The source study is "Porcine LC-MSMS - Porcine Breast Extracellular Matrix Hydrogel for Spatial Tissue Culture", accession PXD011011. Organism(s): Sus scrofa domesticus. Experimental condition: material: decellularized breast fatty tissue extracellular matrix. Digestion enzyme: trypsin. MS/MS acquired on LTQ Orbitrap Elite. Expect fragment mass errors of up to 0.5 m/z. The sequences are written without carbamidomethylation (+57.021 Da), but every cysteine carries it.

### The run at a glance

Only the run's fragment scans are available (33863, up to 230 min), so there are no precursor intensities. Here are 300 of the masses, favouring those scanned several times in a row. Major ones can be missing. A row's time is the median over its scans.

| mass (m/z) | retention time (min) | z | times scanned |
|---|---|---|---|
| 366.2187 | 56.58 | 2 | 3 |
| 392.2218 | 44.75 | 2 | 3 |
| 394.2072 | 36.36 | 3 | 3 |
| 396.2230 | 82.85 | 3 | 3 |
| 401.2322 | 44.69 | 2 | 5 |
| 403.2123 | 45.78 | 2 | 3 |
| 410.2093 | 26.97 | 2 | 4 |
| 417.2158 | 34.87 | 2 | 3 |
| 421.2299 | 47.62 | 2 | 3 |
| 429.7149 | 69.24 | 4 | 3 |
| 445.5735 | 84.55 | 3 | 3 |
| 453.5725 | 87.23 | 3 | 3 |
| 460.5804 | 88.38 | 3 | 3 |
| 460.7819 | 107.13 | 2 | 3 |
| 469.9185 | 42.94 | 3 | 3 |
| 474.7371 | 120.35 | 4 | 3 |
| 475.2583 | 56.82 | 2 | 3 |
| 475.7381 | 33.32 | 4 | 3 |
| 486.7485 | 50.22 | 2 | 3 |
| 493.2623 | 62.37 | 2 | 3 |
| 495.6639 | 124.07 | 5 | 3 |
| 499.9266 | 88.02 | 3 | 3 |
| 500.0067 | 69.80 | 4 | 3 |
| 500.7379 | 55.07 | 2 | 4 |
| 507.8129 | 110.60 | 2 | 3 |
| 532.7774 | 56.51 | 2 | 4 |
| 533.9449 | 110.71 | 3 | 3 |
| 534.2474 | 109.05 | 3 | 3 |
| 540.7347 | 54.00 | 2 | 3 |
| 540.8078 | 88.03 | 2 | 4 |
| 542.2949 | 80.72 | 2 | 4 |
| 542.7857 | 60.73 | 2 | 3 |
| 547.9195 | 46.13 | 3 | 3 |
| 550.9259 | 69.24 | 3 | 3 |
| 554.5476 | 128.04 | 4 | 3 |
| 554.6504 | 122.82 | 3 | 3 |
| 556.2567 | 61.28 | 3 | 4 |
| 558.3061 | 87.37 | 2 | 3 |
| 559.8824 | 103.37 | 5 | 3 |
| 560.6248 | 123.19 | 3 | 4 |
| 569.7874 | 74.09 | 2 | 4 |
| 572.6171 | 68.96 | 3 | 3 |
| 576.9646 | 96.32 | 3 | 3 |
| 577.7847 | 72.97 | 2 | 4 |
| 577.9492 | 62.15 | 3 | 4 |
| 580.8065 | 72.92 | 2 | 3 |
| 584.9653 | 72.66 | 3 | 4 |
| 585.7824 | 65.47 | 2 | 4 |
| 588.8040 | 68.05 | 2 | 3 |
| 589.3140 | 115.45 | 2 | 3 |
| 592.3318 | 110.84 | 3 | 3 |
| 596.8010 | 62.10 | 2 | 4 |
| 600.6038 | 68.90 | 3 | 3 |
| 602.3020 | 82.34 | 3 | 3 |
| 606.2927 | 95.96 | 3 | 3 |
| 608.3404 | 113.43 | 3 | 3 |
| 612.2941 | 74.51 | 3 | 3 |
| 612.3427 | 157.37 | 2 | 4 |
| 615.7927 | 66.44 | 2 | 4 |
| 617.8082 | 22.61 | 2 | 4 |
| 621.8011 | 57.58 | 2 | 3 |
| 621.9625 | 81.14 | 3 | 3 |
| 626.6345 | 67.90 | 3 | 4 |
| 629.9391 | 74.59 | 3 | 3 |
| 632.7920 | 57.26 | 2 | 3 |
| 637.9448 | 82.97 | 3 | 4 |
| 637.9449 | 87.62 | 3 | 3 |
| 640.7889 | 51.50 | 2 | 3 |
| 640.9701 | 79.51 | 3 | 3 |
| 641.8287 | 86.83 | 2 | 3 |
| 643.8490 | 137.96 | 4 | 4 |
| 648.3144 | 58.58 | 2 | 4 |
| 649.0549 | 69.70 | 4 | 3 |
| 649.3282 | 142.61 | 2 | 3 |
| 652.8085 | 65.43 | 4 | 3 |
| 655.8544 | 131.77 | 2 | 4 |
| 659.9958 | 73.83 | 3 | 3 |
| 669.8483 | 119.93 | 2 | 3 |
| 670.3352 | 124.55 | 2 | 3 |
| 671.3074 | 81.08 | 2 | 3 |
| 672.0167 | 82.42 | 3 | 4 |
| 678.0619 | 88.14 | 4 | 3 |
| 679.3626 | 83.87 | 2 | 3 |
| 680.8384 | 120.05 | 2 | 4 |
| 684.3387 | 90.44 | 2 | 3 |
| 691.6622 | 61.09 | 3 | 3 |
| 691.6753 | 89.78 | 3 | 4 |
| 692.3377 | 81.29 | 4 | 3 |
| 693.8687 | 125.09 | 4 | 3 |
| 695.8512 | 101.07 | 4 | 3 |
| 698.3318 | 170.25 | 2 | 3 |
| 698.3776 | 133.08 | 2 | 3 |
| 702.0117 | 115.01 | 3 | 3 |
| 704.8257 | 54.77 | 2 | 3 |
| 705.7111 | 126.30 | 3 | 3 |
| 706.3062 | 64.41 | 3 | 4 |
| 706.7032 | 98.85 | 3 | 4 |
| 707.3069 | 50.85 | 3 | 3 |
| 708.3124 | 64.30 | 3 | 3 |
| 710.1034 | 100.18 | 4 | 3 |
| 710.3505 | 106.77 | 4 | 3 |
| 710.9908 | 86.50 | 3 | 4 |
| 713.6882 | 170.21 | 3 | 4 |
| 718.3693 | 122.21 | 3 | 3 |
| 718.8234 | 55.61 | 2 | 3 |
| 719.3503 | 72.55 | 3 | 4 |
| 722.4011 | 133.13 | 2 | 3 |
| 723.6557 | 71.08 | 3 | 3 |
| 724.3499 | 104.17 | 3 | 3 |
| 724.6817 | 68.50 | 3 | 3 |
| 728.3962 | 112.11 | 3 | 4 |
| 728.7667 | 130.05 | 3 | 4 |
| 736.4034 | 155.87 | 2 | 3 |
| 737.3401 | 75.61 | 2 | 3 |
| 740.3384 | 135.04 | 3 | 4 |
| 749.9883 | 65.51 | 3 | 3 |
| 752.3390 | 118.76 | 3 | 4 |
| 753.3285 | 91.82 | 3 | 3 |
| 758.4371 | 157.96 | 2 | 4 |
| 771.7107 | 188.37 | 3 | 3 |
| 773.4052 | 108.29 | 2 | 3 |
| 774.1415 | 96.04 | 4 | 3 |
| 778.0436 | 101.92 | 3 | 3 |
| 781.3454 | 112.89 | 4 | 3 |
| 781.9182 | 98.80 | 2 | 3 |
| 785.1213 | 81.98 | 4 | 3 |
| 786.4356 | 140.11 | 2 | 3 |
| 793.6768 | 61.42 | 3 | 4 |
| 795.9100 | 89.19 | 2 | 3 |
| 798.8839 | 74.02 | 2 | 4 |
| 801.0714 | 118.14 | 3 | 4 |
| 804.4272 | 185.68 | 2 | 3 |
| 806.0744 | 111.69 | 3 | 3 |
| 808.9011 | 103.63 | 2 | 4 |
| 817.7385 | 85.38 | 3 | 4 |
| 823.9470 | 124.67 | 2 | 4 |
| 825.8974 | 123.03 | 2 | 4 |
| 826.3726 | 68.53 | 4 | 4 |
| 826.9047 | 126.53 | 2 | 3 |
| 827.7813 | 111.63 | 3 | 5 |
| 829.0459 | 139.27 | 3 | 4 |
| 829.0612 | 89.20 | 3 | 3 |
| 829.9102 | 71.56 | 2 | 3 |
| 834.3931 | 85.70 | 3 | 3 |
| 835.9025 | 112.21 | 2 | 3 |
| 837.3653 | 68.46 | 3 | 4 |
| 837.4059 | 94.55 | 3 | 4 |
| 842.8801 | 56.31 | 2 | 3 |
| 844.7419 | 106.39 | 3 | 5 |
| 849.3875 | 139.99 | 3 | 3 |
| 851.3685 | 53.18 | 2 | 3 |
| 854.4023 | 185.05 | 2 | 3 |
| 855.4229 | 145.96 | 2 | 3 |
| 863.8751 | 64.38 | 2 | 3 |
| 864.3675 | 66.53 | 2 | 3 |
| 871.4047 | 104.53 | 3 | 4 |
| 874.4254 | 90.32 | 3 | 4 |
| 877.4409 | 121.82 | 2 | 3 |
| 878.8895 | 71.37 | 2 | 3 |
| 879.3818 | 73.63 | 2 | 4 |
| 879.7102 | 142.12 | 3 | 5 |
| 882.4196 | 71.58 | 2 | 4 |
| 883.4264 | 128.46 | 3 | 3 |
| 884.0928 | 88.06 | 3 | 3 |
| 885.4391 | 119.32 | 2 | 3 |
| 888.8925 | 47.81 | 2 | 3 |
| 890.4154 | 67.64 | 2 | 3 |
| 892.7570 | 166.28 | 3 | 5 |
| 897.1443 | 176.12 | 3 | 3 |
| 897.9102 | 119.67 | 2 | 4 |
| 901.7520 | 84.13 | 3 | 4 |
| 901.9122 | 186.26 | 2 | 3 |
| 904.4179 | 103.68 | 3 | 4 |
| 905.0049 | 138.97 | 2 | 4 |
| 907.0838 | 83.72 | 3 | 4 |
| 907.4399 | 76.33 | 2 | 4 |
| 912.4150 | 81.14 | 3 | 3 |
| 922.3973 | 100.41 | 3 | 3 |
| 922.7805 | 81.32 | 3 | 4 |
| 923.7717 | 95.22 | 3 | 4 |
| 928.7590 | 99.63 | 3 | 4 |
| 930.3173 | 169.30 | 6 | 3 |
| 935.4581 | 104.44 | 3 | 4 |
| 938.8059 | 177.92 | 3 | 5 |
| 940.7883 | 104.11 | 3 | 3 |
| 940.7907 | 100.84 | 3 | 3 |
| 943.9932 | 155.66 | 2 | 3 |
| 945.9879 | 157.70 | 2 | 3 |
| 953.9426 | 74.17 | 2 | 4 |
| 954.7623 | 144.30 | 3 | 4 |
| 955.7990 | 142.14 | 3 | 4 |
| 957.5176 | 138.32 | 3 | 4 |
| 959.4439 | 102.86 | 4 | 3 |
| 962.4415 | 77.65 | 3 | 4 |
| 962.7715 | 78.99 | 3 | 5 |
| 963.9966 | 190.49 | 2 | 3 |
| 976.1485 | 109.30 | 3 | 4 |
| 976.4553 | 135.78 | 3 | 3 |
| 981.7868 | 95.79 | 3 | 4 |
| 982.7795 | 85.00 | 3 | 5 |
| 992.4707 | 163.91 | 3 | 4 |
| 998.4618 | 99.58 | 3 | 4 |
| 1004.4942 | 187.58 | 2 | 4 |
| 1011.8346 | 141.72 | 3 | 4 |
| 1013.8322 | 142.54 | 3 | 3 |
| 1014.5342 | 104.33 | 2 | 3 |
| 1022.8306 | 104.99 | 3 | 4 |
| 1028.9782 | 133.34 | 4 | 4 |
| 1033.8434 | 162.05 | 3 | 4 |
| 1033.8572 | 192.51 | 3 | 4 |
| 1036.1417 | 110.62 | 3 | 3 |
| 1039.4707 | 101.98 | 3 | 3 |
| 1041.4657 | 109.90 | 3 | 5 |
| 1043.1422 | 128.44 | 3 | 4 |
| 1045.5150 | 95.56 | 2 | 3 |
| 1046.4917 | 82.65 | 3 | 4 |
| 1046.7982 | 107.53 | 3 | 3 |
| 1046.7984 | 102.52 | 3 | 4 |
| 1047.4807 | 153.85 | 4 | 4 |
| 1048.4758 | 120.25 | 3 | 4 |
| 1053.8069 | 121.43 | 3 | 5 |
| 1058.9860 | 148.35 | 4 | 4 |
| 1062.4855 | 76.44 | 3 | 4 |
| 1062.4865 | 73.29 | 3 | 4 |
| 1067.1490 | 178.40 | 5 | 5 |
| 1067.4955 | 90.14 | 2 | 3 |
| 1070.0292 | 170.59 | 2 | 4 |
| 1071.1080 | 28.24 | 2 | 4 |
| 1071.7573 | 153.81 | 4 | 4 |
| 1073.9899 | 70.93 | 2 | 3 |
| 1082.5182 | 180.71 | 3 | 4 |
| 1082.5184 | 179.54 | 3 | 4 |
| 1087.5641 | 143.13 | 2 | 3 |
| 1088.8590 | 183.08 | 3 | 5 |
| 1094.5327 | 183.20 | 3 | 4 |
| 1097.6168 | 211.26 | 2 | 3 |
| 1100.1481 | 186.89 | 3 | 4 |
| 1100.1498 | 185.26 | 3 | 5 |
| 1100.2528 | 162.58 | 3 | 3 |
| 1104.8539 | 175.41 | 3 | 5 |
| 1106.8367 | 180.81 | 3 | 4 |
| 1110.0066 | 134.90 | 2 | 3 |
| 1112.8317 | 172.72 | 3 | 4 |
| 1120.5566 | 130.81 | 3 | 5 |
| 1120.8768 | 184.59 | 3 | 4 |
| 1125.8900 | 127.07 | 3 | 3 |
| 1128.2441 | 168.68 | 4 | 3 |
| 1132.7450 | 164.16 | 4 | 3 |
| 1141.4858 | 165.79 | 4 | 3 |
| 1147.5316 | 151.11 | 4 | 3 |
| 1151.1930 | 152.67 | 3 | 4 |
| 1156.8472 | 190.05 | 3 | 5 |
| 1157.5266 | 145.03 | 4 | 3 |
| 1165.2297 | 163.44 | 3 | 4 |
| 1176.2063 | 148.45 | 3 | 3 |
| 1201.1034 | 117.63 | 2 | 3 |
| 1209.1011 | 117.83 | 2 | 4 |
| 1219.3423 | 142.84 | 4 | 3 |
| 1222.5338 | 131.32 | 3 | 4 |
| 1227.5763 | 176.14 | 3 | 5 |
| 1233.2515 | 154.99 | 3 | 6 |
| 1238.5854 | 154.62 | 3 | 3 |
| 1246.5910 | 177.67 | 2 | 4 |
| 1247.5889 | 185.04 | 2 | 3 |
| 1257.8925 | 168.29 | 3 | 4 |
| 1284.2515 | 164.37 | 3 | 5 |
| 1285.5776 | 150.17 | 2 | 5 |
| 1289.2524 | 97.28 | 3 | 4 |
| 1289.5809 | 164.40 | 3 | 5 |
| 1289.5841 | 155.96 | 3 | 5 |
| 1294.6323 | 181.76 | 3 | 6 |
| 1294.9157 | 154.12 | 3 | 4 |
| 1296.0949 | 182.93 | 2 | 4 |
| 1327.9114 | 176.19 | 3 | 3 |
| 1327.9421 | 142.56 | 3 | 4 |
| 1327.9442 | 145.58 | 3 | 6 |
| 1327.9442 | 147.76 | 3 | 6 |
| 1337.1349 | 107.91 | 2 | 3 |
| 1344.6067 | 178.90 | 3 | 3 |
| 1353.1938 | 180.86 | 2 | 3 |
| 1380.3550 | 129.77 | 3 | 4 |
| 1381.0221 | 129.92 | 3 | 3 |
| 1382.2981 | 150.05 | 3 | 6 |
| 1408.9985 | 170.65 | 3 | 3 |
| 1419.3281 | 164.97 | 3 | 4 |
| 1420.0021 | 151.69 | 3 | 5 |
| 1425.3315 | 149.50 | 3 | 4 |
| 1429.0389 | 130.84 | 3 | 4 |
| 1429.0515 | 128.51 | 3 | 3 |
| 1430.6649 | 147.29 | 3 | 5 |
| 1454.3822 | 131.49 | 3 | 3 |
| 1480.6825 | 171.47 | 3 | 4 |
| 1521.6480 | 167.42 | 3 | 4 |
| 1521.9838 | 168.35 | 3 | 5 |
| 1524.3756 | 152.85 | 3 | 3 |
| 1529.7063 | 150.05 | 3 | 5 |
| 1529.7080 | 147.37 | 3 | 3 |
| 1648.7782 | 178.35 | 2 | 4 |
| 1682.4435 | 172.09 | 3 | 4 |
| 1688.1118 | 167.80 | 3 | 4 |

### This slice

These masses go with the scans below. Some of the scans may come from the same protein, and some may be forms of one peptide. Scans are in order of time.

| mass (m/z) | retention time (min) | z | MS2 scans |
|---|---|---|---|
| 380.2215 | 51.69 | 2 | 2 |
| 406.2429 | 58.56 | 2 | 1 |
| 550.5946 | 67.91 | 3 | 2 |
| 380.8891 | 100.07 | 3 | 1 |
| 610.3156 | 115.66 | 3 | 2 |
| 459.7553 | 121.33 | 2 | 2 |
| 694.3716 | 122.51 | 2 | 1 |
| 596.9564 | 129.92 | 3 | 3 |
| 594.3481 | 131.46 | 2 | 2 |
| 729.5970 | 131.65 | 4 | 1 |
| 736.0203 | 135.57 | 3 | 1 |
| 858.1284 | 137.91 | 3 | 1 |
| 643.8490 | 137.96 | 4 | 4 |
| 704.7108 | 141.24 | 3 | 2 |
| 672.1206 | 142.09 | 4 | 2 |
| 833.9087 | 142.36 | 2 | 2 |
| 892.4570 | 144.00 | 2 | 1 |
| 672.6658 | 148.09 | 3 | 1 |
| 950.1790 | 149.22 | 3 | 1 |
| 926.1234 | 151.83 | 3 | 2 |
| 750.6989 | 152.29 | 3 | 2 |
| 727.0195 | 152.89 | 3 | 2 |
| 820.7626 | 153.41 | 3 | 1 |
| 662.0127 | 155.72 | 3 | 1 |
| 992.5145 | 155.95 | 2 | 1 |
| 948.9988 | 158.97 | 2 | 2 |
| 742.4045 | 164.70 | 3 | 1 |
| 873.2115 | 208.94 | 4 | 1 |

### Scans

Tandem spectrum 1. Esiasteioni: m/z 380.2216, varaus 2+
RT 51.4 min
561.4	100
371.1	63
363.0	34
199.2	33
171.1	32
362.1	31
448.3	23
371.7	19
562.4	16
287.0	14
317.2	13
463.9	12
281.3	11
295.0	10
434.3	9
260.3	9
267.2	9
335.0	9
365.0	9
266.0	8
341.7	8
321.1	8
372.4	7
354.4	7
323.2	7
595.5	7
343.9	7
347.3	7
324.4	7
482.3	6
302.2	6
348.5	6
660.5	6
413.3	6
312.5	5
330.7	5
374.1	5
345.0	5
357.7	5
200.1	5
Ranked matches: {"VVITDGR": 0.90}
Protein: Collagen alpha-2(VI) chain (A0A480W6C8)
Annotation:
* 347.3 = y3
* 448.3 = y4
* 561.4 = y5
* 281.3 = y5^2+
* 660.5 = y6
* 199.2 = b2
* 312.5 = b3
* 413.3 = b4
* 171.1 = a2
* 371.1 = precursor-18^2+
* 562.4 = y5 isotope

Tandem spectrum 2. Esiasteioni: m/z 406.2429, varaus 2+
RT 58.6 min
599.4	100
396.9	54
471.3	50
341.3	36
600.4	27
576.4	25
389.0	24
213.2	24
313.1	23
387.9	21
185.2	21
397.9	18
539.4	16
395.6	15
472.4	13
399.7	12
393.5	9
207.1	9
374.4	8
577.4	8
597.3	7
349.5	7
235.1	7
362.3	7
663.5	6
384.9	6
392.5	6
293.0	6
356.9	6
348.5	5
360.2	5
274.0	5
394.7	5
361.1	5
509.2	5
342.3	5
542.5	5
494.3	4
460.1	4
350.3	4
Ranked matches: {"VLGAPAGAR": 0.99}
Protein: Collagen alpha-2(VI) chain (A0A480W6C8)
Annotation:
* 374.4 = y4
* 471.3 = y5
* 599.4 = y7
* 356.9 = y8^2+
* 213.2 = b2
* 341.3 = b4
* 185.2 = a2
* 396.9 = precursor-18^2+
* 472.4 = y5 isotope
* 600.4 = y7 isotope

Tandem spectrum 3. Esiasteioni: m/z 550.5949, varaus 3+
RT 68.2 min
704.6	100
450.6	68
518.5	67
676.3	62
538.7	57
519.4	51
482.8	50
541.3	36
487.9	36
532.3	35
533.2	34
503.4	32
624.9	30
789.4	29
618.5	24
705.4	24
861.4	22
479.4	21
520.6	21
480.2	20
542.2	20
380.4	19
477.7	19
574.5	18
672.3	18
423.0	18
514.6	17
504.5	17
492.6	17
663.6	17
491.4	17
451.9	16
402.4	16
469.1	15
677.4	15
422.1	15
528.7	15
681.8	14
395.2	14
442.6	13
Ranked matches: {"RSDSTEIDQDTINR": 0.70}
Protein: Collagen alpha-2(VI) chain (A0A480W6C8), if the peptide is right
Annotation:
* 402.4 = y3
* 503.4 = y4
* 618.5 = y5
* 861.4 = y7
* 487.9 = y8^2+
* 676.3 = b6
* 789.4 = b7
* 395.2 = b7^2+
* 574.5 = b10^2+
* 624.9 = b11^2+
* 672.3 = b12-18^2+
* 677.4 = b6 isotope

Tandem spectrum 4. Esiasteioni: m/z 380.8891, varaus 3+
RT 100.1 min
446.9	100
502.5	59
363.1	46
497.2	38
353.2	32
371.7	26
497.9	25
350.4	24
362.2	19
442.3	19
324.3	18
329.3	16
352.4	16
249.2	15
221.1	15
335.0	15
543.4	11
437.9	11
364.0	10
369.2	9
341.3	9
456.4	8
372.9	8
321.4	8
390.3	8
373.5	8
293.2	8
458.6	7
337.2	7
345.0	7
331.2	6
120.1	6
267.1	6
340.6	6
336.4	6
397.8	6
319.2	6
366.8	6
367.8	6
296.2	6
Ranked matches: {"FTIHVTIGPR": 0.99}
Protein: Inter-alpha-trypsin inhibitor heavy chain H1 (A0A8D1NAS7)
Annotation:
* 329.3 = y3
* 442.3 = y4
* 543.4 = y5
* 390.3 = y7^2+
* 446.9 = y8^2+
* 497.2 = y9^2+
* 249.2 = b2
* 362.2 = b3
* 350.4 = b6^2+
* 437.9 = y8-18^2+
* 341.3 = b6-18^2+
* 397.8 = b7-18^2+
* 221.1 = a2

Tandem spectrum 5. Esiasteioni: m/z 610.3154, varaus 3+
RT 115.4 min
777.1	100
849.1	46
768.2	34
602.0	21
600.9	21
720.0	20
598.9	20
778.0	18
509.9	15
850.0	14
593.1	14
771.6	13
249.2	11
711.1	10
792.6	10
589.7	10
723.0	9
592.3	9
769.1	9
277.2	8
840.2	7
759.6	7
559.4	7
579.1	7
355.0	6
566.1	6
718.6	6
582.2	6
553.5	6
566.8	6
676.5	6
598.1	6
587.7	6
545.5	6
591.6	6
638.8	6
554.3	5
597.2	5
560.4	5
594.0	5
Ranked matches: {"YLNSFSHVGTGIVHAIN": 0.99}
Protein: Collagen alpha-2(VI) chain (A0A480W6C8)
Annotation:
* 559.4 = y11^2+
* 720.0 = y14^2+
* 777.1 = y15^2+
* 553.5 = b10^2+
* 582.2 = b11^2+
* 638.8 = b12^2+
* 792.6 = b15^2+
* 277.2 = y5^2+ or b2
* 768.2 = y15-18^2+ or y15-17^2+
* 849.1 = b7 or b16^2+

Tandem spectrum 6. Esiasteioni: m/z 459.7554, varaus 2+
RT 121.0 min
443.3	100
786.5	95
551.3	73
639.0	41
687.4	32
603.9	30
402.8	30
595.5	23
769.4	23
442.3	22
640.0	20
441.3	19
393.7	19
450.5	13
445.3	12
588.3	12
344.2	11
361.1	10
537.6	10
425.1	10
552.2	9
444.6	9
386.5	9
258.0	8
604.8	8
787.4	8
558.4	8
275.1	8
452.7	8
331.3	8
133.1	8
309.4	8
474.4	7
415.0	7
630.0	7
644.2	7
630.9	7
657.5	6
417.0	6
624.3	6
Ranked matches: {"NFVINVVN": 0.99}
Protein: Collagen alpha-2(VI) chain (A0A480W6C8)
Annotation:
* 133.1 = y1
* 331.3 = y3
* 445.3 = y4
* 558.4 = y5
* 657.5 = y6
* 361.1 = b3
* 474.4 = b4
* 588.3 = b5
* 687.4 = b6
* 786.5 = b7
* 344.2 = b3-17
* 769.4 = b7-17

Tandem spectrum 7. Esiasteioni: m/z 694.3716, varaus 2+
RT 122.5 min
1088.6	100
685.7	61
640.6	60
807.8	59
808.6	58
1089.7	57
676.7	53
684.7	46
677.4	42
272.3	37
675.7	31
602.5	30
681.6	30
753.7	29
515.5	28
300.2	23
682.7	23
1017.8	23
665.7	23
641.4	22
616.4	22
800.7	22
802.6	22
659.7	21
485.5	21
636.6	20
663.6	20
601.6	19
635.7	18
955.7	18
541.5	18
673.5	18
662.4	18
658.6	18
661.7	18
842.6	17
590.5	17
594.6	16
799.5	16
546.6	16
Ranked matches: {"WIAGGTWTPSALK": 0.99}
Protein: Collagen alpha-2(VI) chain (A0A480W6C8)
Annotation:
* 515.5 = y5
* 616.4 = y6
* 802.6 = y7
* 1017.8 = y10
* 1088.6 = y11
* 601.6 = y12^2+
* 300.2 = b2
* 485.5 = b5
* 272.3 = a2
* 685.7 = precursor-18^2+
* 1089.7 = y11 isotope

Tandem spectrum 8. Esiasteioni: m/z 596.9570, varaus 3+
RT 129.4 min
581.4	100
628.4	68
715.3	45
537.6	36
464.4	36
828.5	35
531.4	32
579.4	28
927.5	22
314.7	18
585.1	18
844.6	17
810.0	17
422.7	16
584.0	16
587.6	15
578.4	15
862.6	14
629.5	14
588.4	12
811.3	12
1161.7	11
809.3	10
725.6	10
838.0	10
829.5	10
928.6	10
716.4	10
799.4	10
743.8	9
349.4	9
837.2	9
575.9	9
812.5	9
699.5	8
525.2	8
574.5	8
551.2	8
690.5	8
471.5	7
Ranked matches: {"HFSDLVEVFSPPGSDR": 0.90}
Protein: Collagen alpha-2(VI) chain (A0A480W6C8)
Annotation:
* 531.4 = y5
* 628.4 = y6
* 715.3 = y7
* 862.6 = y8
* 699.5 = b6
* 828.5 = b7
* 927.5 = b8
* 464.4 = b8^2+
* 537.6 = b9^2+
* 1161.7 = b10
* 581.4 = b10^2+
* 629.5 = y6 isotope
* 716.4 = y7 isotope
* 829.5 = b7 isotope
* 928.6 = b8 isotope

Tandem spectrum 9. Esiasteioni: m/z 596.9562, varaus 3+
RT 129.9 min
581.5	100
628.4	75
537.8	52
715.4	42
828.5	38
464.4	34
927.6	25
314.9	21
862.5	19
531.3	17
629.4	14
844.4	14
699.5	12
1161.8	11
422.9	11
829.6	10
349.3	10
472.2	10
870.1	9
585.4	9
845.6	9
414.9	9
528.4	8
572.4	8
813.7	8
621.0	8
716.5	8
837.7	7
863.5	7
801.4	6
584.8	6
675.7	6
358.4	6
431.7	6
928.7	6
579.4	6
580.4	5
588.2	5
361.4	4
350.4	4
Same precursor as scan 8 and at about the same time. Shared peaks include scan 8's b8^2+, b9^2+, b10, b10^2+, y5, y6, y7 and y8.
Ranked matches: {"HFSDLVEVFSPPGSDR": 0.90}
Protein: Collagen alpha-2(VI) chain (A0A480W6C8)
Annotation:
* 531.3 = y5
* 628.4 = y6
* 314.9 = y6^2+
* 715.4 = y7
* 358.4 = y7^2+
* 862.5 = y8
* 431.7 = y8^2+
* 699.5 = b6
* 828.5 = b7
* 414.9 = b7^2+
* 927.6 = b8
* 464.4 = b8^2+
* 537.8 = b9^2+
* 1161.8 = b10
* 581.5 = b10^2+
* 844.4 = y8-18
* 422.9 = y8-18^2+
* 621.0 = b11-18^2+
* 572.4 = b10-18^2+ or a5
* 629.4 = y6 isotope
* 716.5 = y7 isotope
* 829.6 = b7 isotope
* 845.6 = y8-18 isotope
* 863.5 = y8 isotope
* 928.7 = b8 isotope

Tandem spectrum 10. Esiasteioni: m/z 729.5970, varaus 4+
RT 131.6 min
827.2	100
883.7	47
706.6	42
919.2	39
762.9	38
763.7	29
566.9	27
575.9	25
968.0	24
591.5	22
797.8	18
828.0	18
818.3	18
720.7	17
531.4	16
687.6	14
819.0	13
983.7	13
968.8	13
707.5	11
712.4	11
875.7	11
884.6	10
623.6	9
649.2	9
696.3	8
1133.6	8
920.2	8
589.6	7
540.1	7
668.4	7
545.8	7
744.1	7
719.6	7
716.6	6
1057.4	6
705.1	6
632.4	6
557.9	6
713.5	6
Ranked matches: {"QYSHEGTFEAIQLDDERIDSLSSFK": 0.90}
Protein: Collagen alpha-2(VI) chain (A0A480W6C8)
Annotation:
* 668.4 = y6
* 591.5 = y10^2+
* 649.2 = y11^2+
* 706.6 = y12^2+
* 762.9 = y13^2+
* 827.2 = y14^2+
* 883.7 = y15^2+
* 589.6 = y15^3+
* 919.2 = y16^2+
* 983.7 = y17^2+
* 1057.4 = y18^2+
* 705.1 = y18^3+
* 875.7 = y23^3+
* 575.9 = b10^2+
* 632.4 = b11^2+
* 696.3 = b12^2+

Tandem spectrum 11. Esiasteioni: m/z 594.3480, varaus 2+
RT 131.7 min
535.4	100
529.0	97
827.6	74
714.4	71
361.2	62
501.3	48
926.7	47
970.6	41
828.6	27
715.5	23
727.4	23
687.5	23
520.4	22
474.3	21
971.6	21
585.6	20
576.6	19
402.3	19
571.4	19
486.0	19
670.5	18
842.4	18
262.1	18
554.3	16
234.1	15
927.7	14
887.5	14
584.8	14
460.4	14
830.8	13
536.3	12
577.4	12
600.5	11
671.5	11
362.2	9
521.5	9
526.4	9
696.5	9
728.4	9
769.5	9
Compared with scan 6, this peptide measures about 269.19 Da heavier. Shared peaks include that scan's b3, b4 and b6. Shifted by that mass: that scan's y1 to 402.3 (y3 here), y3 to 600.5 (y5 here), y4 to 714.4 (y6 here), y5 to 827.6 (y7 here), y6 to 926.7 (y8 here).
Ranked matches: {"NFVINVVNRL": 0.99}
Protein: Collagen alpha-2(VI) chain (A0A480W6C8)
Annotation:
* 402.3 = y3
* 501.3 = y4
* 600.5 = y5
* 714.4 = y6
* 827.6 = y7
* 926.7 = y8
* 262.1 = b2
* 361.2 = b3
* 474.3 = b4
* 687.5 = b6
* 529.0 = b9^2+
* 571.4 = b5-17
* 670.5 = b6-17
* 769.5 = b7-17
* 234.1 = a2
* 585.6 = precursor-18^2+
* 362.2 = b3 isotope
* 715.5 = y6 isotope
* 828.6 = y7 isotope
* 927.7 = y8 isotope

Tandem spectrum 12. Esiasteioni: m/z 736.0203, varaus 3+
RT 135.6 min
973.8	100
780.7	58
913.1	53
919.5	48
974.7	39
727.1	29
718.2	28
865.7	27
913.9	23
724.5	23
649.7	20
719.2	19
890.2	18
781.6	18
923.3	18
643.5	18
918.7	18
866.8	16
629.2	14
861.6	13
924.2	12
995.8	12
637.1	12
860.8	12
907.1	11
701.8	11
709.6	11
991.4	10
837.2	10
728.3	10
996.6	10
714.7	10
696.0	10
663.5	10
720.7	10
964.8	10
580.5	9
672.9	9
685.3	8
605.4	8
Ranked matches: {"FLTDGITGNESLEEAVHSMR": 0.85}
Protein: Collagen alpha-2(VI) chain (A0A480W6C8)
Annotation:
* 780.7 = y14^2+
* 837.2 = y15^2+
* 865.7 = y16^2+
* 973.8 = y18^2+
* 919.5 = b9

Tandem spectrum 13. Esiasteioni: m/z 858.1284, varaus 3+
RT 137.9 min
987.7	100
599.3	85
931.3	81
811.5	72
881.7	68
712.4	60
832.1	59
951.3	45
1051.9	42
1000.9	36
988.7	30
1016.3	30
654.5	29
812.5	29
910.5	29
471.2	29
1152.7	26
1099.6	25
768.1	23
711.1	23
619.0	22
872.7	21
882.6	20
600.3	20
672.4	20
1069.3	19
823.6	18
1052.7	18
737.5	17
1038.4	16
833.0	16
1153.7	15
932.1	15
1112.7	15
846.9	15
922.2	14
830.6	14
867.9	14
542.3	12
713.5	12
Ranked matches: {"NSFSHVGTGIVHAINQVVLGAPAGAR": 0.99}
Protein: Collagen alpha-2(VI) chain (A0A480W6C8)
Annotation:
* 471.2 = y5
* 542.3 = y6
* 599.3 = y7
* 712.4 = y8
* 811.5 = y9
* 910.5 = y10
* 1152.7 = y12
* 737.5 = y15^2+
* 951.3 = y20^2+
* 1000.9 = y21^2+
* 1069.3 = y22^2+
* 1112.7 = y23^2+
* 672.4 = b6
* 1099.6 = b11
* 619.0 = b12^2+
* 654.5 = b13^2+
* 711.1 = b14^2+
* 768.1 = b15^2+
* 832.1 = b16^2+
* 881.7 = b17^2+
* 931.3 = b18^2+
* 987.7 = b19^2+
* 1016.3 = b20^2+
* 1051.9 = b21^2+
* 922.2 = b18-18^2+
* 600.3 = y7 isotope
* 713.5 = y8 isotope
* 812.5 = y9 isotope
* 1153.7 = y12 isotope

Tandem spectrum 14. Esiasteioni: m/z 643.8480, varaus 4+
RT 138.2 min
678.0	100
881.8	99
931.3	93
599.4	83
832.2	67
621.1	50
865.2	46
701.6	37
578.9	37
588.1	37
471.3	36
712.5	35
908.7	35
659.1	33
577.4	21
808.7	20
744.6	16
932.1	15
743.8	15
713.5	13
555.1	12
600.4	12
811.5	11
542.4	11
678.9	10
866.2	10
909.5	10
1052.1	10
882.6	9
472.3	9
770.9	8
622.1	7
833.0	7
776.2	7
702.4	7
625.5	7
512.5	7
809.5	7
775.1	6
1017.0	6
The same neutral mass as scan 13, in a different charge state and at about the same time. Shared peaks include that scan's b16^2+, b17^2+, b18^2+, y5, y6, y7, y8 and y9.
Ranked matches: {"NSFSHVGTGIVHAINQVVLGAPAGAR": 0.90}
Protein: Collagen alpha-2(VI) chain (A0A480W6C8)
Annotation:
* 471.3 = y5
* 542.4 = y6
* 599.4 = y7
* 712.5 = y8
* 811.5 = y9
* 512.5 = b15^3+
* 832.2 = b16^2+
* 555.1 = b16^3+
* 881.8 = b17^2+
* 588.1 = b17^3+
* 931.3 = b18^2+
* 621.1 = b18^3+
* 659.1 = b19^3+
* 678.0 = b20^3+
* 701.6 = b21^3+
* 472.3 = y5 isotope
* 600.4 = y7 isotope
* 713.5 = y8 isotope

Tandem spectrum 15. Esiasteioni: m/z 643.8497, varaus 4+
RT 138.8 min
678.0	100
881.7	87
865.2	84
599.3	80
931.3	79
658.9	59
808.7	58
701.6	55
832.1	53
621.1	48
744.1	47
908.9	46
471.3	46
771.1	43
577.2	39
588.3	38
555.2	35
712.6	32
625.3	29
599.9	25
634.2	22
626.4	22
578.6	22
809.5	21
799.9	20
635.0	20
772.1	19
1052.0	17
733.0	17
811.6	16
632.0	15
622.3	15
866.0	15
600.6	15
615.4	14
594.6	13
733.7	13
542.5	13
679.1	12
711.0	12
Same neutral mass as scan 13, in a different charge state. Shared peaks include that scan's b17^2+, b18^2+, b21^2+, y5, y6, y7, y8 and y9.
Ranked matches: {"NSFSHVGTGIVHAINQVVLGAPAGAR": 0.90}
Protein: Collagen alpha-2(VI) chain (A0A480W6C8)
Annotation:
* 471.3 = y5
* 542.5 = y6
* 599.3 = y7
* 712.6 = y8
* 811.6 = y9
* 711.0 = b14^2+
* 832.1 = b16^2+
* 881.7 = b17^2+
* 588.3 = b17^3+
* 931.3 = b18^2+
* 621.1 = b18^3+
* 658.9 = b19^3+
* 678.0 = b20^3+
* 1052.0 = b21^2+
* 701.6 = b21^3+
* 555.2 = b16^3+ or b5-18

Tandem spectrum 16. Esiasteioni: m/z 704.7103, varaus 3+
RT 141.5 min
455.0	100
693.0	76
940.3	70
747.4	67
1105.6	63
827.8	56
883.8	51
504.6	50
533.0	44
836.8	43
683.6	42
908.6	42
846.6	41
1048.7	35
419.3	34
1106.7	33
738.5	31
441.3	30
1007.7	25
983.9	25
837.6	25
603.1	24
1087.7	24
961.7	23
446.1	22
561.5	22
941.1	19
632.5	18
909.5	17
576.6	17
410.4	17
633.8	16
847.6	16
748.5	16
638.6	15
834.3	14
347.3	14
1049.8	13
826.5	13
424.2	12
Ranked matches: {"QNVVPTVVAVGSDVDADVLSK": 0.99}
Protein: Collagen alpha-2(VI) chain (A0A480W6C8)
Annotation:
* 347.3 = y3
* 561.5 = y5
* 632.5 = y6
* 747.4 = y7
* 846.6 = y8
* 961.7 = y9
* 1048.7 = y10
* 1105.6 = y11
* 603.1 = y12^2+
* 638.6 = y13^2+
* 836.8 = y17^2+
* 441.3 = b4
* 738.5 = b7
* 908.6 = b9
* 1007.7 = b10
* 504.6 = b10^2+
* 533.0 = b11^2+
* 576.6 = b12^2+
* 633.8 = b13^2+
* 683.6 = b14^2+
* 834.3 = b17^2+
* 883.8 = b18^2+
* 940.3 = b19^2+
* 424.2 = b4-17 or y8^2+
* 983.9 = b20^2+ or y20-18^2+
* 748.5 = y7 isotope
* 847.6 = y8 isotope
* 909.5 = b9 isotope
* 1049.8 = y10 isotope
* 1106.7 = y11 isotope

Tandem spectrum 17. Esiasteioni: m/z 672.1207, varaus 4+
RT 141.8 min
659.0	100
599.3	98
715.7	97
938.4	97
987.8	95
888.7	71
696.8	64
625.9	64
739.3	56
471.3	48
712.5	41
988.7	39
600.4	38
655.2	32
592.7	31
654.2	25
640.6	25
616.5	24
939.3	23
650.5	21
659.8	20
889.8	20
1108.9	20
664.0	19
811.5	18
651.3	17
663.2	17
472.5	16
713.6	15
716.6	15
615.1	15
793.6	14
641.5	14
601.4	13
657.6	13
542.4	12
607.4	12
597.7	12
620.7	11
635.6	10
Relative to scan 15, this peptide measures about 113.08 Da heavier. Shared peaks include scan 15's y5, y6, y7, y8 and y9. Shifted by that mass, divided by the ion's charge: that scan's b16^2+ to 888.7 (b17^2+ here), b17^2+ to 938.4 (b18^2+ here), b17^3+ to 625.9 (b18^3+ here), b18^2+ to 987.8 (b19^2+ here), b18^3+ to 659.0 (b19^3+ here).
Ranked matches: {"LNSFSHVGTGIVHAINQVVLGAPAGAR": 0.90}
Protein: Collagen alpha-2(VI) chain (A0A480W6C8)
Annotation:
* 471.3 = y5
* 542.4 = y6
* 599.3 = y7
* 712.5 = y8
* 811.5 = y9
* 888.7 = b17^2+
* 592.7 = b17^3+
* 938.4 = b18^2+
* 625.9 = b18^3+
* 987.8 = b19^2+
* 659.0 = b19^3+
* 696.8 = b20^3+
* 715.7 = b21^3+
* 739.3 = b22^3+
* 793.6 = y9-18
* 600.4 = y7 isotope
* 713.6 = y8 isotope

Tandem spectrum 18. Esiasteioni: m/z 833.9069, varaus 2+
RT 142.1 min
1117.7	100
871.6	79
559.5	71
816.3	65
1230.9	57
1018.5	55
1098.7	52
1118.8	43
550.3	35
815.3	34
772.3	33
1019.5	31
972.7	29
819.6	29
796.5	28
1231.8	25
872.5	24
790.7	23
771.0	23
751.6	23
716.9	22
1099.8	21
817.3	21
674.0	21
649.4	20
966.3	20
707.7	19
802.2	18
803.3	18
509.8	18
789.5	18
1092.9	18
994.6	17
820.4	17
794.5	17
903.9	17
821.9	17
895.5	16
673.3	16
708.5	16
Ranked matches: {"RCGALDVVFVIDSSE": 0.99}
Protein: Collagen alpha-2(VI) chain (A0A480W6C8)
Annotation:
* 550.3 = y5
* 649.4 = y6
* 796.5 = y7
* 895.5 = y8
* 994.6 = y9
* 673.3 = b6
* 772.3 = b7
* 871.6 = b8
* 1018.5 = b9
* 1117.7 = b10
* 559.5 = b10^2+
* 1230.9 = b11
* 872.5 = b8 isotope
* 1019.5 = b9 isotope
* 1118.8 = b10 isotope
* 1231.8 = b11 isotope

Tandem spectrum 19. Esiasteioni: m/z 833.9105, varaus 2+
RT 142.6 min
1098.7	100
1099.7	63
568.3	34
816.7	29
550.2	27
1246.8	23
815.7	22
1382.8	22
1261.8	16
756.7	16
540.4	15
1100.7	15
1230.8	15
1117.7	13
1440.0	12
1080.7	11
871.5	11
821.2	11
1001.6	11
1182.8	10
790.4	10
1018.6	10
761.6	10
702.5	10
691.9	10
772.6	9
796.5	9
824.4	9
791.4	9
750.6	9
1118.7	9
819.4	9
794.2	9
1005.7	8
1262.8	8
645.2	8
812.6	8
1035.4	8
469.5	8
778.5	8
Same precursor as scan 18. Recurring here: that scan's b7, b8, b9, b10, b11 and y7.
Ranked matches: {"RCGALDVVFVIDSSE": 0.65}
Protein: Collagen alpha-2(VI) chain (A0A480W6C8), if the peptide is right
Annotation:
* 796.5 = y7
* 772.6 = b7
* 871.5 = b8
* 1018.6 = b9
* 1117.7 = b10
* 1230.8 = b11
* 778.5 = y7-18
* 540.4 = b5-18
* 1001.6 = b9-17
* 1118.7 = b10 isotope

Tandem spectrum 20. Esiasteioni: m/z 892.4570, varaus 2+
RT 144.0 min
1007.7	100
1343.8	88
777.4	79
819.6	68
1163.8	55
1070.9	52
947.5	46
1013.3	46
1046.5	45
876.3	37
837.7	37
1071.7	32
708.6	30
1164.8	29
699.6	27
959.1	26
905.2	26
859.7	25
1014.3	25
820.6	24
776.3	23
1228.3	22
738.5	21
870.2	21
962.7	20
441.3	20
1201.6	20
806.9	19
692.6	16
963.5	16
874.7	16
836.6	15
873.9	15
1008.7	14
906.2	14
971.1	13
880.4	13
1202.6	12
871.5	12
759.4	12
Against scan 16, this peptide measures about 328.21 Da lighter. Shared peaks include that scan's b4, b7 and b10. Moved by the same mass: that scan's y11 to 777.4 (y8 here).
Ranked matches: {"QNVVPTVVAVGSDVDADV": 0.90}
Protein: Collagen alpha-2(VI) chain (A0A480W6C8)
Annotation:
* 777.4 = y8
* 876.3 = y9
* 947.5 = y10
* 1046.5 = y11
* 1343.8 = y14
* 441.3 = b4
* 738.5 = b7
* 837.7 = b8
* 1007.7 = b10
* 759.4 = y8-18
* 819.6 = b8-18
* 1008.7 = b10 isotope

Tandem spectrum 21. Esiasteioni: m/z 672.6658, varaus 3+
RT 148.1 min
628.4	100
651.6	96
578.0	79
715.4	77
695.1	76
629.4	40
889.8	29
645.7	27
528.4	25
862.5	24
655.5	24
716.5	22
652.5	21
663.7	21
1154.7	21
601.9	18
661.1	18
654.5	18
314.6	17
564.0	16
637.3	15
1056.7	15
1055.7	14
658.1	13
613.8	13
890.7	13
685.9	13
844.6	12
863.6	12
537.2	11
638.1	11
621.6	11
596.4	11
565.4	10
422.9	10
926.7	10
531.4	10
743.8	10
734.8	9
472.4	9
Compared with scan 8, this peptide measures about 227.13 Da heavier. Shared peaks include that scan's y5, y6, y7 and y8. Moved by the same mass, divided by the ion's charge: that scan's b7 to 1055.7 (b10 here), b8 to 1154.7 (b11 here), b8^2+ to 578.0 (b11^2+ here), b9^2+ to 651.6 (b12^2+ here), b10^2+ to 695.1 (b13^2+ here).
Ranked matches: {"GGLHFSDLVEVFSPPGSDR": 0.90}
Protein: Collagen alpha-2(VI) chain (A0A480W6C8)
Annotation:
* 531.4 = y5
* 628.4 = y6
* 715.4 = y7
* 862.5 = y8
* 1055.7 = b10
* 528.4 = b10^2+
* 1154.7 = b11
* 578.0 = b11^2+
* 651.6 = b12^2+
* 695.1 = b13^2+
* 844.6 = y8-18
* 472.4 = y9-18^2+
* 629.4 = y6 isotope
* 716.5 = y7 isotope
* 863.6 = y8 isotope

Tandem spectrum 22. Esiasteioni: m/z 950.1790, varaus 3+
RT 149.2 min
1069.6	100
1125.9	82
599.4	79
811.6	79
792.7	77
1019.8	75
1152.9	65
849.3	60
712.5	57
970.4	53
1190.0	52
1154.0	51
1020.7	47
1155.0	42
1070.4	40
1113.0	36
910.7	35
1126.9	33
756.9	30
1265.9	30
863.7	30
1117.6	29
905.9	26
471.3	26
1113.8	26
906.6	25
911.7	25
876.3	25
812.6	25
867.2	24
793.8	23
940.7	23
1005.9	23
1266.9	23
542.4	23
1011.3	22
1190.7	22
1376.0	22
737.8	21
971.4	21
Against scan 17, this peptide measures about 163.06 Da heavier. Recurring here: scan 17's y5, y6, y7 and y9. Shifted by that mass, divided by the ion's charge: that scan's b17^2+ to 970.4 (b18^2+ here), b18^2+ to 1019.8 (b19^2+ here).
Ranked matches: {"YLNSFSHVGTGIVHAINQVVLGAPAGAR": 0.99}
Protein: Collagen alpha-2(VI) chain (A0A480W6C8)
Annotation:
* 471.3 = y5
* 542.4 = y6
* 599.4 = y7
* 811.6 = y9
* 910.7 = y10
* 1152.9 = y12
* 1265.9 = y13
* 737.8 = y15^2+
* 1113.0 = y23^2+
* 756.9 = b14^2+
* 792.7 = b15^2+
* 849.3 = b16^2+
* 970.4 = b18^2+
* 1019.8 = b19^2+
* 1125.9 = b21^2+
* 1190.0 = b23^2+
* 712.5 = y8 or b6
* 1069.6 = y22^2+ or b20^2+
* 812.6 = y9 isotope
* 911.7 = y10 isotope
* 1154.0 = y12 isotope
* 1266.9 = y13 isotope

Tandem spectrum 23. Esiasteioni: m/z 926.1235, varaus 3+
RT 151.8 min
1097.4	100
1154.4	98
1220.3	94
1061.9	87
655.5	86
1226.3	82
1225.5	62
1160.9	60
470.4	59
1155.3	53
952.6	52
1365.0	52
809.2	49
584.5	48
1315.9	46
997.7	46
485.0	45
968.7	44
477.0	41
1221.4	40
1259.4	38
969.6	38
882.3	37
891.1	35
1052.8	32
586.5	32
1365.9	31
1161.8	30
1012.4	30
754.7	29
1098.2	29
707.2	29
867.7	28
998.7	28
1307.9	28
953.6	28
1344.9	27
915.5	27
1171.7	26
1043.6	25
Ranked matches: {"IYEDHDAAQQLQGFYDQVANPLLK": 0.99}
Protein: Inter-alpha-trypsin inhibitor heavy chain H1 (A0A8D1NAS7)
Annotation:
* 470.4 = y4
* 584.5 = y5
* 655.5 = y6
* 754.7 = y7
* 997.7 = y9
* 1160.9 = y10
* 1307.9 = y11
* 867.7 = y15^2+
* 915.5 = b8
* 1043.6 = b9
* 1171.7 = b10
* 586.5 = b10^2+
* 707.2 = b12^2+
* 809.2 = b14^2+
* 1012.4 = b17^2+
* 1061.9 = b18^2+
* 1097.4 = b19^2+
* 1154.4 = b20^2+
* 1259.4 = b22^2+
* 1315.9 = b23^2+
* 998.7 = y9 isotope
* 1161.8 = y10 isotope

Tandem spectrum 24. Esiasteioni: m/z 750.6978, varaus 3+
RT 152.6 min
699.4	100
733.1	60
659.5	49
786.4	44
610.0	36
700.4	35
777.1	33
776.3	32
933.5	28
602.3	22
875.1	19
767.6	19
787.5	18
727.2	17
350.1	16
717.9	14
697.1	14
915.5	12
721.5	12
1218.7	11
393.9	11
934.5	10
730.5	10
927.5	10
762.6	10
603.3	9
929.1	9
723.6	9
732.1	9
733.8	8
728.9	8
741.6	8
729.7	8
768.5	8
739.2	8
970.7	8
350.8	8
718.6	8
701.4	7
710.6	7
Ranked matches: {"YGGLHFSDLVEVFSPPGSDRA": 0.90}
Protein: Collagen alpha-2(VI) chain (A0A480W6C8)
Annotation:
* 602.3 = y6
* 699.4 = y7
* 786.4 = y8
* 393.9 = y8^2+
* 933.5 = y9
* 1218.7 = b11
* 610.0 = b11^2+
* 659.5 = b12^2+
* 733.1 = b13^2+
* 776.3 = b14^2+
* 915.5 = y9-18
* 767.6 = b14-18^2+
* 603.3 = y6 isotope
* 700.4 = y7 isotope
* 787.5 = y8 isotope
* 934.5 = y9 isotope

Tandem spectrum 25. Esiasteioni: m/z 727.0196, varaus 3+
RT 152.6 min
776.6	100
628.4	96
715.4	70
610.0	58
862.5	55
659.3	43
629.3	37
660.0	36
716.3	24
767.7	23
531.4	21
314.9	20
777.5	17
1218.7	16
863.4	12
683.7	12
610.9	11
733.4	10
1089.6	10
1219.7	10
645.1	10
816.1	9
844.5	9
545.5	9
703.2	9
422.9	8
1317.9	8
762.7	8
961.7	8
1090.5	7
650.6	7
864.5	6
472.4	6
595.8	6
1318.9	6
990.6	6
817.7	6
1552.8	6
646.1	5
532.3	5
Against scan 24, the neutral mass is about 71.03 Da lighter. The peaks in common include scan 24's b11, b11^2+, b12^2+ and b14^2+. Shifted by that mass: that scan's y6 to 531.4 (y5 here), y7 to 628.4 (y6 here), y8 to 715.4 (y7 here), y9 to 862.5 (y8 here).
Ranked matches: {"YGGLHFSDLVEVFSPPGSDR": 0.90}
Protein: Collagen alpha-2(VI) chain (A0A480W6C8)
Annotation:
* 531.4 = y5
* 628.4 = y6
* 314.9 = y6^2+
* 715.4 = y7
* 862.5 = y8
* 961.7 = y9
* 990.6 = b9
* 1089.6 = b10
* 545.5 = b10^2+
* 1218.7 = b11
* 610.0 = b11^2+
* 1317.9 = b12
* 659.3 = b12^2+
* 776.6 = b14^2+
* 844.5 = y8-18
* 817.7 = y15-18^2+
* 650.6 = b12-18^2+
* 767.7 = b14-18^2+
* 816.1 = b15-18^2+
* 532.3 = y5 isotope
* 629.3 = y6 isotope
* 716.3 = y7 isotope
* 863.4 = y8 isotope
* 1219.7 = b11 isotope
* 1318.9 = b12 isotope

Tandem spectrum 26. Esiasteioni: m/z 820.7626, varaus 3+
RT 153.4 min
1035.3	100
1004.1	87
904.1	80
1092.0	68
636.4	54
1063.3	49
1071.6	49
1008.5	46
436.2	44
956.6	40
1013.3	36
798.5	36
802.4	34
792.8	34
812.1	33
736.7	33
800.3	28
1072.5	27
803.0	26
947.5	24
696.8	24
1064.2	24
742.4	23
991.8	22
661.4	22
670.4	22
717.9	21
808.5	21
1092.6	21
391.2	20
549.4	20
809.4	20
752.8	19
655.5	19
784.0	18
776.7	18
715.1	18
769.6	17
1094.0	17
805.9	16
Ranked matches: {"AIQLTQSPASLAASLGDTVSITCR": 0.90}
Protein: Ig-like domain-containing protein (A0A8D1WUM5)
Annotation:
* 436.2 = y3
* 549.4 = y4
* 636.4 = y5
* 1008.5 = y9
* 655.5 = b6
* 742.4 = b7
* 670.4 = b14^2+
* 956.6 = b20^2+
* 1013.3 = b21^2+
* 1092.6 = b11-18
* 661.4 = b14-18^2+
* 717.9 = b15-18^2+
* 947.5 = b20-18^2+
* 1004.1 = b21-18^2+

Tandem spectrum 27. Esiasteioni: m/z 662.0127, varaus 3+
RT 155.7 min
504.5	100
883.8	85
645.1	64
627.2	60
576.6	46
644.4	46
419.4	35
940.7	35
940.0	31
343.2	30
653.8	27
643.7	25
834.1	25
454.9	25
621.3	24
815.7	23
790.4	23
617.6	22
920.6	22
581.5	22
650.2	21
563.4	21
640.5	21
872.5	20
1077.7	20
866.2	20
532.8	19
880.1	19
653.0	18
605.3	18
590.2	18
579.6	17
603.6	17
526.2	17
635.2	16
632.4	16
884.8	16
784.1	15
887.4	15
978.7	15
Against scan 16, the neutral mass is about 128.09 Da lighter. Shared peaks include scan 16's b11^2+, b12^2+, b17^2+, b18^2+ and b19^2+. Moved by the same mass: that scan's y10 to 920.6 (y9 here).
Ranked matches: {"QNVVPTVVAVGSDVDADVLS": 0.60}
Protein: Collagen alpha-2(VI) chain (A0A480W6C8), if the peptide is right
Annotation:
* 920.6 = y9
* 419.4 = b8^2+
* 532.8 = b11^2+
* 576.6 = b12^2+
* 834.1 = b17^2+
* 883.8 = b18^2+
* 940.0 = b19^2+
* 621.3 = b6-18
* 504.5 = b10^2+ or y5

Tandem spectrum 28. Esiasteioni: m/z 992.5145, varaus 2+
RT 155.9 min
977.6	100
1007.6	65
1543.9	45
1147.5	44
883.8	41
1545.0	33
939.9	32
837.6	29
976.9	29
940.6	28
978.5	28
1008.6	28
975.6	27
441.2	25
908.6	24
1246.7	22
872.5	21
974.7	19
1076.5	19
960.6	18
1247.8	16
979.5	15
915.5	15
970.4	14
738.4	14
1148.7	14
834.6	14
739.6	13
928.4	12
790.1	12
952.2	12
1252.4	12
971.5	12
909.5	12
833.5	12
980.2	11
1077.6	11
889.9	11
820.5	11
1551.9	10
Compared with scan 16, this peptide measures about 128.09 Da lighter. Recurring here: scan 16's b4, b7, b9 and b10. Shifted by that mass: scan 16's y9 to 833.5 (y8 here), y11 to 977.6 (y10 here).
Ranked matches: {"QNVVPTVVAVGSDVDADVLS": 0.90}
Protein: Collagen alpha-2(VI) chain (A0A480W6C8)
Annotation:
* 833.5 = y8
* 977.6 = y10
* 1076.5 = y11
* 1147.5 = y12
* 1246.7 = y13
* 1543.9 = y16
* 441.2 = b4
* 738.4 = b7
* 837.6 = b8
* 908.6 = b9
* 1007.6 = b10
* 1551.9 = b16
* 820.5 = b8-17
* 909.5 = b9 isotope
* 978.5 = y10 isotope
* 1008.6 = b10 isotope
* 1077.6 = y11 isotope
* 1148.7 = y12 isotope
* 1247.8 = y13 isotope
* 1545.0 = y16 isotope

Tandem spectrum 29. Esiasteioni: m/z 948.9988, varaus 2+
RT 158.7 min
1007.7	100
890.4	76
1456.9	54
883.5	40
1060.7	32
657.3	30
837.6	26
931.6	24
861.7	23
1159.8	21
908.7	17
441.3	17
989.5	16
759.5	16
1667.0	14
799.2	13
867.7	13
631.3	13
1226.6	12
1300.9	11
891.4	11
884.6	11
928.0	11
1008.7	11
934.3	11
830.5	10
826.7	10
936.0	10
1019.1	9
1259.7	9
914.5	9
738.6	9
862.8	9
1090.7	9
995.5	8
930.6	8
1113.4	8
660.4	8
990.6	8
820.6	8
Against scan 28, the neutral mass is about 87.03 Da lighter. Shared peaks include scan 28's b4, b7, b8, b9 and b10. Moved by the same mass: scan 28's y10 to 890.4 (y9 here), y11 to 989.5 (y10 here), y12 to 1060.7 (y11 here), y13 to 1159.8 (y12 here), y16 to 1456.9 (y15 here).
Ranked matches: {"QNVVPTVVAVGSDVDADVL": 0.90}
Protein: Collagen alpha-2(VI) chain (A0A480W6C8)
Annotation:
* 631.3 = y6
* 890.4 = y9
* 989.5 = y10
* 1060.7 = y11
* 1159.8 = y12
* 1456.9 = y15
* 441.3 = b4
* 738.6 = b7
* 837.6 = b8
* 908.7 = b9
* 1007.7 = b10
* 1667.0 = b17
* 820.6 = b8-17
* 891.4 = y9 isotope
* 1008.7 = b10 isotope

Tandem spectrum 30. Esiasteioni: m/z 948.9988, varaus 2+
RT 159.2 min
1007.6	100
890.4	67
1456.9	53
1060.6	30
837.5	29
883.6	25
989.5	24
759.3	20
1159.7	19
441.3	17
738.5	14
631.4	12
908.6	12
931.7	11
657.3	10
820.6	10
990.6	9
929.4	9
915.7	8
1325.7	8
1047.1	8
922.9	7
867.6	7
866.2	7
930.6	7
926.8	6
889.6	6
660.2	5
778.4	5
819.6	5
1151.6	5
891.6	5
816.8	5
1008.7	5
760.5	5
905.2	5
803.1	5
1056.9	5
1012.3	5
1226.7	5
The same precursor as scan 29. Shared peaks include that scan's b9, b10, y6, y9, y10, y11, y12 and y15.
Ranked matches: {"QNVVPTVVAVGSDVDADVL": 0.90}
Protein: Collagen alpha-2(VI) chain (A0A480W6C8)
Annotation:
* 631.4 = y6
* 890.4 = y9
* 989.5 = y10
* 1060.6 = y11
* 1159.7 = y12
* 1456.9 = y15
* 441.3 = b4
* 738.5 = b7
* 837.5 = b8
* 908.6 = b9
* 1007.6 = b10
* 1151.6 = b12
* 819.6 = b8-18
* 820.6 = b8-17
* 1008.7 = b10 isotope

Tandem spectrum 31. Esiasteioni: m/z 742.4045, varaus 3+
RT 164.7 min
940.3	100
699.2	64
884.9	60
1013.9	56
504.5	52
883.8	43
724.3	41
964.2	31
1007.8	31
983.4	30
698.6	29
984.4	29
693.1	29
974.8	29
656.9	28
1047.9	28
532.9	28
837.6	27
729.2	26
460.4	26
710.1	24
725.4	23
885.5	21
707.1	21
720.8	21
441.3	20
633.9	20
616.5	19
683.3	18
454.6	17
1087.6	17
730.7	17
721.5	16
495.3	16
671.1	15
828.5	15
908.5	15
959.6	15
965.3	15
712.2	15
Relative to scan 16, the neutral mass is about 113.08 Da heavier. Recurring here: that scan's b9, b10, b10^2+, b11^2+, b13^2+, b14^2+, b18^2+ and b19^2+. Moved by the same mass: that scan's y3 to 460.4 (y4 here), y8 to 959.6 (y9 here).
Ranked matches: {"QNVVPTVVAVGSDVDADVLSKI": 0.90}
Protein: Collagen alpha-2(VI) chain (A0A480W6C8)
Annotation:
* 460.4 = y4
* 959.6 = y9
* 441.3 = b4
* 837.6 = b8
* 908.5 = b9
* 1007.8 = b10
* 504.5 = b10^2+
* 532.9 = b11^2+
* 633.9 = b13^2+
* 683.3 = b14^2+
* 883.8 = b18^2+
* 940.3 = b19^2+
* 1047.9 = b21^2+
* 721.5 = b7-17
* 974.8 = b20-18^2+

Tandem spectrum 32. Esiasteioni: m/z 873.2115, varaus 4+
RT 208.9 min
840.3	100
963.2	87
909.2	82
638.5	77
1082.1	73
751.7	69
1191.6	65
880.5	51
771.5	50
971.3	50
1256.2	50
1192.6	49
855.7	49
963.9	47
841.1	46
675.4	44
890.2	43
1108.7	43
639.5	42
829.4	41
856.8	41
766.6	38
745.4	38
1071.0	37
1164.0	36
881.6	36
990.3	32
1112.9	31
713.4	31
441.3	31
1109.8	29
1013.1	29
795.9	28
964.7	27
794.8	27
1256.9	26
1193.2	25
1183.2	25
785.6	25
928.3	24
Ranked matches: no peptide assigned

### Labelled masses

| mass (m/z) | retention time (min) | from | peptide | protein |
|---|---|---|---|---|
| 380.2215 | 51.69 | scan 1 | VVITDGR | Collagen alpha-2(VI) chain (A0A480W6C8) |
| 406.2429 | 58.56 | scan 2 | VLGAPAGAR | Collagen alpha-2(VI) chain (A0A480W6C8) |
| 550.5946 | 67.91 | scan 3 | RSDSTEIDQDTINR (uncertain) | Collagen alpha-2(VI) chain (A0A480W6C8), if the peptide is right |
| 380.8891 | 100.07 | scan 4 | FTIHVTIGPR | Inter-alpha-trypsin inhibitor heavy chain H1 (A0A8D1NAS7) |
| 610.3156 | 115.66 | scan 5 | YLNSFSHVGTGIVHAIN | Collagen alpha-2(VI) chain (A0A480W6C8) |
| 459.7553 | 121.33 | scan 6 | NFVINVVN | Collagen alpha-2(VI) chain (A0A480W6C8) |
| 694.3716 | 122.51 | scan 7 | WIAGGTWTPSALK | Collagen alpha-2(VI) chain (A0A480W6C8) |
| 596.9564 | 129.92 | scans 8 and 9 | HFSDLVEVFSPPGSDR | Collagen alpha-2(VI) chain (A0A480W6C8) |
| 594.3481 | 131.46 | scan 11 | NFVINVVNRL | Collagen alpha-2(VI) chain (A0A480W6C8) |
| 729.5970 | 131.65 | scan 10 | QYSHEGTFEAIQLDDERIDSLSSFK | Collagen alpha-2(VI) chain (A0A480W6C8) |
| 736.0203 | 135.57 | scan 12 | FLTDGITGNESLEEAVHSMR | Collagen alpha-2(VI) chain (A0A480W6C8) |
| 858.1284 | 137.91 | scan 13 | NSFSHVGTGIVHAINQVVLGAPAGAR | Collagen alpha-2(VI) chain (A0A480W6C8) |
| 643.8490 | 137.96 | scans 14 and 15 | NSFSHVGTGIVHAINQVVLGAPAGAR | Collagen alpha-2(VI) chain (A0A480W6C8) |
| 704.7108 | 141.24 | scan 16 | QNVVPTVVAVGSDVDADVLSK | Collagen alpha-2(VI) chain (A0A480W6C8) |
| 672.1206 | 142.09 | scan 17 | LNSFSHVGTGIVHAINQVVLGAPAGAR | Collagen alpha-2(VI) chain (A0A480W6C8) |
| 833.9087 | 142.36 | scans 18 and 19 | RCGALDVVFVIDSSE | Collagen alpha-2(VI) chain (A0A480W6C8) |
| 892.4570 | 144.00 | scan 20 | QNVVPTVVAVGSDVDADV | Collagen alpha-2(VI) chain (A0A480W6C8) |
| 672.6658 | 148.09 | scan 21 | GGLHFSDLVEVFSPPGSDR | Collagen alpha-2(VI) chain (A0A480W6C8) |
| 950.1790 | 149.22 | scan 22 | YLNSFSHVGTGIVHAINQVVLGAPAGAR | Collagen alpha-2(VI) chain (A0A480W6C8) |
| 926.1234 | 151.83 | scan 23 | IYEDHDAAQQLQGFYDQVANPLLK | Inter-alpha-trypsin inhibitor heavy chain H1 (A0A8D1NAS7) |
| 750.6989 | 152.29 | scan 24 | YGGLHFSDLVEVFSPPGSDRA | Collagen alpha-2(VI) chain (A0A480W6C8) |
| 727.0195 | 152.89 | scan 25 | YGGLHFSDLVEVFSPPGSDR | Collagen alpha-2(VI) chain (A0A480W6C8) |
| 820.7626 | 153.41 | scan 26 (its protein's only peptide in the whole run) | AIQLTQSPASLAASLGDTVSITCR | Ig-like domain-containing protein (A0A8D1WUM5) (rests on one peptide) |
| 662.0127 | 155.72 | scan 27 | QNVVPTVVAVGSDVDADVLS (uncertain) | Collagen alpha-2(VI) chain (A0A480W6C8), if the peptide is right |
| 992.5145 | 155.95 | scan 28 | QNVVPTVVAVGSDVDADVLS | Collagen alpha-2(VI) chain (A0A480W6C8) |
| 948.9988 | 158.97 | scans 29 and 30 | QNVVPTVVAVGSDVDADVL | Collagen alpha-2(VI) chain (A0A480W6C8) |
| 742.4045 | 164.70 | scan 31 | QNVVPTVVAVGSDVDADVLSKI | Collagen alpha-2(VI) chain (A0A480W6C8) |
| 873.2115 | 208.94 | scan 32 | unknown | - |

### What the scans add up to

- Scans 1, 2, 5, 6, 7, 8, 9, 10, 11, 12, 13, 14, 15, 16, 17, 18, 20, 21, 22, 24, 25, 28, 29, 30 and 31: 21 peptides of Collagen alpha-2(VI) chain (A0A480W6C8). These scans cover residues 104-124, 618-632, 644-653, 672-696, 704-716, 736-742, 918-945, 954-973 and 975-996 of its 1027 residues. Scans 3, 19 and 27 may belong here too.
- Scans 4 and 23: 2 peptides of Inter-alpha-trypsin inhibitor heavy chain H1 (A0A8D1NAS7). These scans cover residues 138-147 and 478-501 of its 927 residues.